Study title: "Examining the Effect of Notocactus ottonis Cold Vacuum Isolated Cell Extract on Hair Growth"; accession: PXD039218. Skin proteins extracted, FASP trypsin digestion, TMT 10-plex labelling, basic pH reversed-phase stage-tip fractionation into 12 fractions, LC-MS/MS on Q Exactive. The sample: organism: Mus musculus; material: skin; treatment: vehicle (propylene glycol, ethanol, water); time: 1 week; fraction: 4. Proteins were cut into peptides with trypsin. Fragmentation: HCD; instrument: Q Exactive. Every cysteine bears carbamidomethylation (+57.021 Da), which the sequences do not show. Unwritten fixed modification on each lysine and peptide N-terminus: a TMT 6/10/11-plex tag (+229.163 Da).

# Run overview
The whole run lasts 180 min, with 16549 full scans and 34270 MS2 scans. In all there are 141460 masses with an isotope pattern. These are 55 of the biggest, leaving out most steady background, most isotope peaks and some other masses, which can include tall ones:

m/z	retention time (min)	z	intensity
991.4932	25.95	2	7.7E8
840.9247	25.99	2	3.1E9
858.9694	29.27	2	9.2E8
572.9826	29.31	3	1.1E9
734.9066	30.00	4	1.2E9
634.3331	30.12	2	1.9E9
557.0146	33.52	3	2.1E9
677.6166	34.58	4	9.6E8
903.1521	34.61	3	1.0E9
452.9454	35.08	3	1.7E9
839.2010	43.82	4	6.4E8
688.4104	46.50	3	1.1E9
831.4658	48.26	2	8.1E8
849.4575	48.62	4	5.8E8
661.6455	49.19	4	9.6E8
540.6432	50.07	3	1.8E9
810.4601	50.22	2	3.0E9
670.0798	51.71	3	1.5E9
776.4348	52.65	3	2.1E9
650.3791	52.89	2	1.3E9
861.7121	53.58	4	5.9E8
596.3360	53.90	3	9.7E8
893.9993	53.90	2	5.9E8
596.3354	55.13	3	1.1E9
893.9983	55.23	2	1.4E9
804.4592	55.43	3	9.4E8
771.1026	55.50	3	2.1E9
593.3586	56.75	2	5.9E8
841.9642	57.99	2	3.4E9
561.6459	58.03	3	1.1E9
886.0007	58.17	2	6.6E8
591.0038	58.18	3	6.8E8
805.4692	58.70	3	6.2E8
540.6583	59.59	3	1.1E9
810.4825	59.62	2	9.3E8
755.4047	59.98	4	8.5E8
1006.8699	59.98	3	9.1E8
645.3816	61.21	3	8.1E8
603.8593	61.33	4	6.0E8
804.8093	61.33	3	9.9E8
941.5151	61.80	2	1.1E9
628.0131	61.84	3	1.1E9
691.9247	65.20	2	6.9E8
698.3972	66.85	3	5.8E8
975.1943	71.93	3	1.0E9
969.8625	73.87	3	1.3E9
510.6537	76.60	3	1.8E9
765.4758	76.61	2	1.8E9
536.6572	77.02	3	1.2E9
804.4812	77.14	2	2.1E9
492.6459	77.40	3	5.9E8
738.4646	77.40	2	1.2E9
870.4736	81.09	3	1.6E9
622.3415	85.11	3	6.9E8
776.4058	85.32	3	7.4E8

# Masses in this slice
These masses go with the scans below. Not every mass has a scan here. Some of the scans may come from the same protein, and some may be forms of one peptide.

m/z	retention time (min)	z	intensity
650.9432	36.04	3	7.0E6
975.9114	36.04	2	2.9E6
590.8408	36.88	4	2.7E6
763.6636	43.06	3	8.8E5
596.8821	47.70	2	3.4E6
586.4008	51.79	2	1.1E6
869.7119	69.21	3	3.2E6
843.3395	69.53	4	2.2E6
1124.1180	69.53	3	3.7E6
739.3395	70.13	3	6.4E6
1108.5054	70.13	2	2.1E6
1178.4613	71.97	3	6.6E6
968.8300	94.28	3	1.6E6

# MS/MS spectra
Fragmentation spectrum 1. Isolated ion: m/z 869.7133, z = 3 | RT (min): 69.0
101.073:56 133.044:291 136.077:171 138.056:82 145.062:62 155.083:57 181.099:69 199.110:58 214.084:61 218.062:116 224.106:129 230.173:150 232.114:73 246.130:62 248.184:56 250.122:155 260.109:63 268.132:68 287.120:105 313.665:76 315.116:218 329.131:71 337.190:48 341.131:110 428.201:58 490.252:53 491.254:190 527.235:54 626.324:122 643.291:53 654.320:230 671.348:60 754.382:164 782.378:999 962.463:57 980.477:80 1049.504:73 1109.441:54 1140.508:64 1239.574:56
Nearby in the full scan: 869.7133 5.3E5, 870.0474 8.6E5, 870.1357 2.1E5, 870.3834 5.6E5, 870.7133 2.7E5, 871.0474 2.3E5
What each peak is: y_11 = 1109.441, b_2 +TC = 491.254, b_3 +Y = 654.320, b_4 +Q = 782.378, b_6 +PT = 980.477, b_7 +C = 1140.508, b_8 +V = 1239.574, b_6-H2O = 962.463, a_3 = 626.324, a_4 = 754.382, internal GS = 145.062, internal PG = 155.083, internal PT-H2O = 181.099, internal PT = 199.110, internal GC = 218.062, internal CV-CO = 232.114, internal CV = 260.109, internal PGC = 315.116, internal PGCL = 428.201, internal PGCLSQ = 643.291, immonium Q = 101.073, immonium C(cam) = 133.044, immonium Y = 136.077, tag ion = 230.173
Sequence: TCYQPTCVCVPGCLSQGCGSS, 0.90
Source protein: Keratin associated protein 9-21 (Krtap9-21, A2A4M2, Mus musculus) (or a close relative)

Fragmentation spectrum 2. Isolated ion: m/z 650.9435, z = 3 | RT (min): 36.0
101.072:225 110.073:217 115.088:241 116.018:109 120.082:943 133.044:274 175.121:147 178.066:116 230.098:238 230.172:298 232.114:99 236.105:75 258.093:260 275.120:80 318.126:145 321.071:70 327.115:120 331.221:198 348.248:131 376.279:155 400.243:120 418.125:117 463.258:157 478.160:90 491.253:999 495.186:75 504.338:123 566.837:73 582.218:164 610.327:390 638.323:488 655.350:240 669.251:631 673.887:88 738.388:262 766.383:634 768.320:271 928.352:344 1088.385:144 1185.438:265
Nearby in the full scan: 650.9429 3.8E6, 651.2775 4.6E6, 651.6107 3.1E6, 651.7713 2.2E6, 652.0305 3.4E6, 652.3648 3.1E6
What each peak is: y_1 +R = 175.121, y_3 +CC = 495.186, y_4 +S = 582.218, y_5 +S = 669.251, y_6 +V = 768.320, y_7 +C = 928.352, y_8 +C = 1088.385, y_9 +P = 1185.438, b_1 +T = 331.221, b_2 +C = 491.253, b_3 +F = 638.323, b_4 +Q = 766.383, y_2-NH3 = 318.126, y_3-NH3 = 478.160, a_2 = 463.258, a_3 = 610.327, a_4 = 738.388, internal PC-CO = 230.098, internal PC = 258.093, internal CC = 321.071, internal PCC = 418.125, immonium Q = 101.072, immonium F = 120.082, immonium C(cam) = 133.044, tag ion = 230.172
Sequence: TCFQPCCVSSCCR, 0.99
Source protein: Keratin associated protein 9-21 (Krtap9-21, A2A4M2, Mus musculus) (or a close relative)

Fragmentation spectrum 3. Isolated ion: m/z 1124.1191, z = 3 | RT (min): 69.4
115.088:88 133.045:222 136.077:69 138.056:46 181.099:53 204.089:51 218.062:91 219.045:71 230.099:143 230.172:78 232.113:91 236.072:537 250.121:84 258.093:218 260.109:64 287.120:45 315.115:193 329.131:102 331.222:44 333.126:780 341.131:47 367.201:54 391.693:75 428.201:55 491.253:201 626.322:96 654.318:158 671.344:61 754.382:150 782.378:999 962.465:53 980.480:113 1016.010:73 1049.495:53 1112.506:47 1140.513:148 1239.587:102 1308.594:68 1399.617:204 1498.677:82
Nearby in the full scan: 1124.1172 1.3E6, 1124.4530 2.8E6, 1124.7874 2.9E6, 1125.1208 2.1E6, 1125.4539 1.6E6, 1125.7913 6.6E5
Compared with scan 1, this peptide measures about 763.22 Da heavier. The peaks in common include scan 1's b_2, b_3, b_4, b_6, b_7 and b_8.
What each peak is: y_2 +CG = 236.072, y_3 +P = 333.126, b_1 +T = 331.222, b_2 +C = 491.253, b_3 +Y = 654.318, b_4 +Q = 782.378, b_6 +PT = 980.480, b_7 +C = 1140.513, b_8 +V = 1239.587, b_9 +C = 1399.617, b_10 +V = 1498.677, y_2-H2O = 218.062, y_3-H2O = 315.115, b_6-H2O = 962.465, a_3 = 626.322, a_4 = 754.382, internal PC-CO = 230.099, internal CV-CO = 232.113, internal PC = 258.093, internal CV = 260.109, internal PGCL = 428.201, immonium C(cam) = 133.045, immonium Y = 136.077, tag ion = 230.172
Sequence: TCYQPTCVCVPGCLSQGCGSSCCEPCG, 0.90
Source protein: Keratin associated protein 9-21 (Krtap9-21, A2A4M2, Mus musculus) (or a close relative)

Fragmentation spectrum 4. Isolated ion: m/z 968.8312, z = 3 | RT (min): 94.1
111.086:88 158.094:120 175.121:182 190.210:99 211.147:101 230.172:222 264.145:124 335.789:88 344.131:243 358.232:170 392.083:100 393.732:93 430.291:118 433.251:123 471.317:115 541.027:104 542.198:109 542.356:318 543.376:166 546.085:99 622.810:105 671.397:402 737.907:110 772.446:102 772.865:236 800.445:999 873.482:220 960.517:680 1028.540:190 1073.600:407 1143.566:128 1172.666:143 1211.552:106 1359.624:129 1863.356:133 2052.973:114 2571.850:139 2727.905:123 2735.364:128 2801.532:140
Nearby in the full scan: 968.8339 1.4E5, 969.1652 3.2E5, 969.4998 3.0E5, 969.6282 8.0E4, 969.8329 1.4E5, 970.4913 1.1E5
What each peak is: y_1 +R = 175.121, y_8 = 873.482, y_9 +S = 960.517, y_10 +L = 1073.600, y_11 +V = 1172.666, b_1 +Q = 358.232, b_2 +L = 471.317, b_3 +A = 542.356, b_4 +E = 671.397, b_5 +E = 800.445, b_7 +PM = 1028.540, b_8 +D = 1143.566, b_10 +TD = 1359.624, y_1-NH3 = 158.094, a_5 = 772.446, internal PMD = 344.131, tag ion = 230.172
Sequence: QLAEEPMDTDQGSTVLSAIQSEVAR, 0.99
Source protein: Isoform 2 of Ubiquitin carboxyl-terminal hydrolase isozyme L5 (Uchl5, Q9WUP7-2, Mus musculus)

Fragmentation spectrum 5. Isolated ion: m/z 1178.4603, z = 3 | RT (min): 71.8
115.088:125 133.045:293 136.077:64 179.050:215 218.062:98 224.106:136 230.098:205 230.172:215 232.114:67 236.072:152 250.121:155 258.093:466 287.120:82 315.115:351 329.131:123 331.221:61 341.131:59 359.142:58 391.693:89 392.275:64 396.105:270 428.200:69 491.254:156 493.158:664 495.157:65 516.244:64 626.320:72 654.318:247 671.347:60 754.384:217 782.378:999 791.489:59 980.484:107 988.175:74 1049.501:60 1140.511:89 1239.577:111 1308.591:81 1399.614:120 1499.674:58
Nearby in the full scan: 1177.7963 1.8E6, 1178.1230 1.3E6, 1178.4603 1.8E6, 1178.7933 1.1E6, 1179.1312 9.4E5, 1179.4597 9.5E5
What each peak is: y_1 +C = 179.050, y_2 +G = 236.072, y_3 +C = 396.105, y_4 +P = 493.158, b_1 +T = 331.221, b_2 +C = 491.254, b_3 +Y = 654.318, b_4 +Q = 782.378, b_6 +PT = 980.484, b_7 +C = 1140.511, b_8 +V = 1239.577, b_9 +C = 1399.614, y_2-H2O = 218.062, a_3 = 626.320, a_4 = 754.384, internal PC-CO = 230.098, internal PC = 258.093, internal PGC = 315.115, internal PTC-H2O = 341.131, internal PTC = 359.142, internal PGCL = 428.200, immonium C(cam) = 133.045, immonium Y = 136.077, tag ion = 230.172
Sequence: TCYQPTCVCVPGCLSQGCGSSCCEPCGC with an M+3 precursor, 0.55 or TCYQPTCVCVPGCLSQ(deam)GCGSSCCEPCGC with an M+2 precursor, 0.35
Source protein: Keratin associated protein 9-21 (Krtap9-21, A2A4M2, Mus musculus) (or a close relative)

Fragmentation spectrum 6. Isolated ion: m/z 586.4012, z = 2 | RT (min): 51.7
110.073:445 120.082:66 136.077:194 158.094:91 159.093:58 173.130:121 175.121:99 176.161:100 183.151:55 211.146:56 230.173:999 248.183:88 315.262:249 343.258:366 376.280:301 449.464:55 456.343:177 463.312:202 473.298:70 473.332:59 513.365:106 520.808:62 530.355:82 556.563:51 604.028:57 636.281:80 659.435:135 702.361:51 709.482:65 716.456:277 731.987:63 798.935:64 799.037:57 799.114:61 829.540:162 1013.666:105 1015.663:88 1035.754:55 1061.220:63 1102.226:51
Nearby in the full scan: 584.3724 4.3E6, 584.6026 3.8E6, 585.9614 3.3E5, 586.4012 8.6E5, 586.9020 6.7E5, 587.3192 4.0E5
What each peak is: y_1 +K = 376.280, y_2 +S = 463.312, y_4 +PV = 659.435, y_5 +G = 716.456, y_6 +L = 829.540, b_1 +I = 343.258, b_2 +L = 456.343, b_3 +G = 513.365, b_5 +PV = 709.482, a_1 = 315.262, tag ion = 230.173
Sequence: ILGPVSK, 0.98
Source protein: V-type immunoglobulin domain-containing suppressor of T-cell activation (Vsir, Q9D659, Mus musculus)

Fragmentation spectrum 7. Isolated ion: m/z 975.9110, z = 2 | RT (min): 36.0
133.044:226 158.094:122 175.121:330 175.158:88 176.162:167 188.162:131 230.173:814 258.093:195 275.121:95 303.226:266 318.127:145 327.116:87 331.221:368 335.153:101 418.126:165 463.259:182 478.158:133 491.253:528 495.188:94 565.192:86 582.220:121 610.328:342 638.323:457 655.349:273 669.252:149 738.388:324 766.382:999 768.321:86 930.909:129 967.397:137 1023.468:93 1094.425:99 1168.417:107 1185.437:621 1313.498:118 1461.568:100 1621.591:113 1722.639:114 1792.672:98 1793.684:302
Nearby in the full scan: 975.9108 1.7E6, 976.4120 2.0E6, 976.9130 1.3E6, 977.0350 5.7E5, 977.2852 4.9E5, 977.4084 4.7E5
Same neutral mass as scan 2, at another charge and at about the same time. The peaks in common include scan 2's b_3, b_4, y_1, y_3, y_4, y_5, y_6 and y_9.
What each peak is: y_1 +R = 175.121, y_2 +C = 335.153, y_3 +C = 495.188, y_4 +S = 582.220, y_5 +S = 669.252, y_6 +V = 768.321, y_9 +PCC = 1185.437, y_10 +Q = 1313.498, b_1 +T = 331.221, b_2 +C = 491.253, b_3 +F = 638.323, b_4 +Q = 766.382, b_6 +PC = 1023.468, y_1-NH3 = 158.094, y_2-NH3 = 318.127, y_3-NH3 = 478.158, y_4-NH3 = 565.192, y_9-NH3 = 1168.417, a_1 = 303.226, a_2 = 463.259, a_3 = 610.328, a_4 = 738.388, precursor-NH3²⁺ = 967.397, internal PC = 258.093, internal PCC = 418.126, immonium C(cam) = 133.044, tag ion = 230.173
Sequence: TCFQPCCVSSCCR, 0.99
Source protein: Keratin associated protein 9-21 (Krtap9-21, A2A4M2, Mus musculus) (or a close relative)

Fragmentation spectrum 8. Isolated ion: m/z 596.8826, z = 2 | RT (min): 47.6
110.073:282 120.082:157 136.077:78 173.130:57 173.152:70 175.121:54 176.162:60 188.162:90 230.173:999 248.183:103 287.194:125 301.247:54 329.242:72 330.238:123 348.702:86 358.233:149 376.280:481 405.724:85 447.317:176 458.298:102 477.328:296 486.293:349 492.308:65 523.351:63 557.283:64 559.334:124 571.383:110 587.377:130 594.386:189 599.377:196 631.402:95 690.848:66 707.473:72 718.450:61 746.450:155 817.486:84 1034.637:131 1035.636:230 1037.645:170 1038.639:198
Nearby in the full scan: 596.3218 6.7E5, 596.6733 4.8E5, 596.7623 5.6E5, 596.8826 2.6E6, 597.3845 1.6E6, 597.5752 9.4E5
What each peak is: y_1 +K = 376.280, y_2 +A = 447.317, y_3 +F = 594.386, y_4 +L = 707.473, b_1 +G = 287.194, b_2 +A = 358.233, b_3 +Q = 486.293, b_4 +L = 599.377, b_5 +F = 746.450, b_6 +A = 817.486, a_2 = 330.238, a_3 = 458.298, a_4 = 571.383, a_5 = 718.450, immonium F = 120.082, tag ion = 230.173
Sequence: GAQLFAK, 0.99
Source protein: Synaptopodin-2 (Synpo2, Q91YE8, Mus musculus)

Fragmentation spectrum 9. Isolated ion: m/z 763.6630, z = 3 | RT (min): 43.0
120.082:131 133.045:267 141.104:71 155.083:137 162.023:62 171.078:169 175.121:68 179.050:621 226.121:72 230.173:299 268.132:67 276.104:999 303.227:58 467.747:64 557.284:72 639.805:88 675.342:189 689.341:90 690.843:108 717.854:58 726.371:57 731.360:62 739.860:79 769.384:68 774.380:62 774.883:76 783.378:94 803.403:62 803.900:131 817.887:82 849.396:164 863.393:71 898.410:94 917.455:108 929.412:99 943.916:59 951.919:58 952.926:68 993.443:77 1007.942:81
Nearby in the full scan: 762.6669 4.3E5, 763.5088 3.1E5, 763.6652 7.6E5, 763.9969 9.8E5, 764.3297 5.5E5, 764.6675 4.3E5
What each peak is: y_1 +C = 179.050, y_2 +P = 276.104, b_5²⁺ = 467.747, b_8²⁺ +PSC = 639.805, b_9²⁺ +V = 689.341, b_10²⁺ +T = 739.860, b_11²⁺ +S = 783.378, b_12²⁺ +C = 863.393, b_5-NH3 = 917.455, b_10-NH3²⁺ = 731.360, b_11-H2O²⁺ = 774.380, a_1 = 303.227, internal QP = 226.121, immonium C(cam) = 133.045, tag ion = 230.173, b_11-H2O²⁺ isotope = 774.883
Sequence: TTCWRPSCVTSCCQPC, 0.99
Source protein: Keratin associated protein 9-21 (Krtap9-21, A2A4M2, Mus musculus) (or a close relative)

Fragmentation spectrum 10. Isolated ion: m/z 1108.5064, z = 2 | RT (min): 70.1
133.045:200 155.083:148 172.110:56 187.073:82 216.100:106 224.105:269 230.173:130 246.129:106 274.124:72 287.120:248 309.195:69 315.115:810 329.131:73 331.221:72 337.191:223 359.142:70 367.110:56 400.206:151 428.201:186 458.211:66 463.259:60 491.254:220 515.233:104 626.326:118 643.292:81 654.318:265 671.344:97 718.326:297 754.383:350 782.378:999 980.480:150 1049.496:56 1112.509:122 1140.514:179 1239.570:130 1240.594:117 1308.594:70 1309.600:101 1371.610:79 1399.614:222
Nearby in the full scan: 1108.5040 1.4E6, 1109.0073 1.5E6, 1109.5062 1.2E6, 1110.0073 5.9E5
Relative to scan 1, the neutral mass is about 391.12 Da lighter. Shared peaks include scan 1's b_2, b_3, b_4, b_6 and b_7. Moved by the same mass: scan 1's y_11 to 718.326 (y_7 here).
What each peak is: y_7 = 718.326, b_1 +T = 331.221, b_2 +C = 491.254, b_3 +Y = 654.318, b_4 +Q = 782.378, b_6 +PT = 980.480, b_7 +C = 1140.514, b_9 +VC = 1399.614, y_2-NH3 = 187.073, a_2 = 463.259, a_3 = 626.326, a_4 = 754.383, a_9 = 1371.610, internal PGC = 315.115, internal PTC = 359.142, internal PGCL = 428.201, internal PTCV = 458.211, internal PGCLS = 515.233, internal PGCLSQ = 643.292, immonium C(cam) = 133.045, tag ion = 230.173
Sequence: TCYQPTCVCVPGCLSQG, 0.99
Source protein: Keratin associated protein 9-21 (Krtap9-21, A2A4M2, Mus musculus) (or a close relative)

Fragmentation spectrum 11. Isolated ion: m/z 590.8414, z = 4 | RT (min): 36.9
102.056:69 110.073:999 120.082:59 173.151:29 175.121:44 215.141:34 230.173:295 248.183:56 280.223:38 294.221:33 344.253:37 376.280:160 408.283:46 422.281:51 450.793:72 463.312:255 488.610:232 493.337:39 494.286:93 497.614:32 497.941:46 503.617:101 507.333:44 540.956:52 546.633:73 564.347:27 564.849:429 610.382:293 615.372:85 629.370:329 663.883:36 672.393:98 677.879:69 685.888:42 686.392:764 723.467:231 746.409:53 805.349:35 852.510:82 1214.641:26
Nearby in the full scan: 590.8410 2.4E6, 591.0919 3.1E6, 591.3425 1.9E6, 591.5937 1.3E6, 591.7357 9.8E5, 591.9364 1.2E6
What each peak is: y_1 +K = 376.280, y_2 +S = 463.312, y_3 +F = 610.382, y_4 +L = 723.467, y_5 +E = 852.510, b_1²⁺ +K = 294.221, b_3²⁺ +QQ = 422.281, b_4²⁺ +G = 450.793, b_5²⁺ +L = 507.333, b_6²⁺ +D = 564.849, b_7²⁺ +E = 629.370, b_8²⁺ +N = 686.392, b_9³⁺ +H = 503.617, b_10³⁺ +E = 546.633, y_8-H2O = 1214.641, b_8-NH3²⁺ = 677.879, b_9-NH3²⁺ = 746.409, immonium E = 102.056, immonium H = 110.073, immonium F = 120.082, tag ion = 230.173
Sequence: KQQGLDENHELFSK, 0.99
Source protein: Isoform 1 of Gamma-adducin (Add3, Q9QYB5-2, Mus musculus) (or a close relative)

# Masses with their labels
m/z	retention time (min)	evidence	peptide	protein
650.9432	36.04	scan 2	TCFQPCCVSSCCR	Krtap9-21 (or a close relative)
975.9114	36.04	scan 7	TCFQPCCVSSCCR	Krtap9-21 (or a close relative)
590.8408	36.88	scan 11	KQQGLDENHELFSK	Add3 (or a close relative)
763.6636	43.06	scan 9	TTCWRPSCVTSCCQPC	Krtap9-21 (or a close relative)
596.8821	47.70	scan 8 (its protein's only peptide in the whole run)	GAQLFAK	Synpo2 (rests on one peptide)
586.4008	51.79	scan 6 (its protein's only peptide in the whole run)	ILGPVSK	Vsir (rests on one peptide)
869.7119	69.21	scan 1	TCYQPTCVCVPGCLSQGCGSS	Krtap9-21 (or a close relative)
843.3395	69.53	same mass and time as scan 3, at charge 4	TCYQPTCVCVPGCLSQGCGSSCCEPCG	Krtap9-21 (or a close relative)
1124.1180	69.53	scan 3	TCYQPTCVCVPGCLSQGCGSSCCEPCG	Krtap9-21 (or a close relative)
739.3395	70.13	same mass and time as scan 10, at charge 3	TCYQPTCVCVPGCLSQG	Krtap9-21 (or a close relative)
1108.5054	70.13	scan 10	TCYQPTCVCVPGCLSQG	Krtap9-21 (or a close relative)
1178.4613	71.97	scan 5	TCYQPTCVCVPGCLSQGCGSSCCEPCGC with an M+3 precursor (uncertain)	Krtap9-21 (or a close relative)
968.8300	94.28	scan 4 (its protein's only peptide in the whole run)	QLAEEPMDTDQGSTVLSAIQSEVAR	Uchl5 (rests on one peptide)

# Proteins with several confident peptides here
- Scans 1, 2, 3, 5, 7, 9 and 10: 6 peptides of Keratin associated protein 9-21 (Krtap9-21, A2A4M2, Mus musculus). These scans cover residues 22-37, 59-71 and 184-211 of its 211 residues.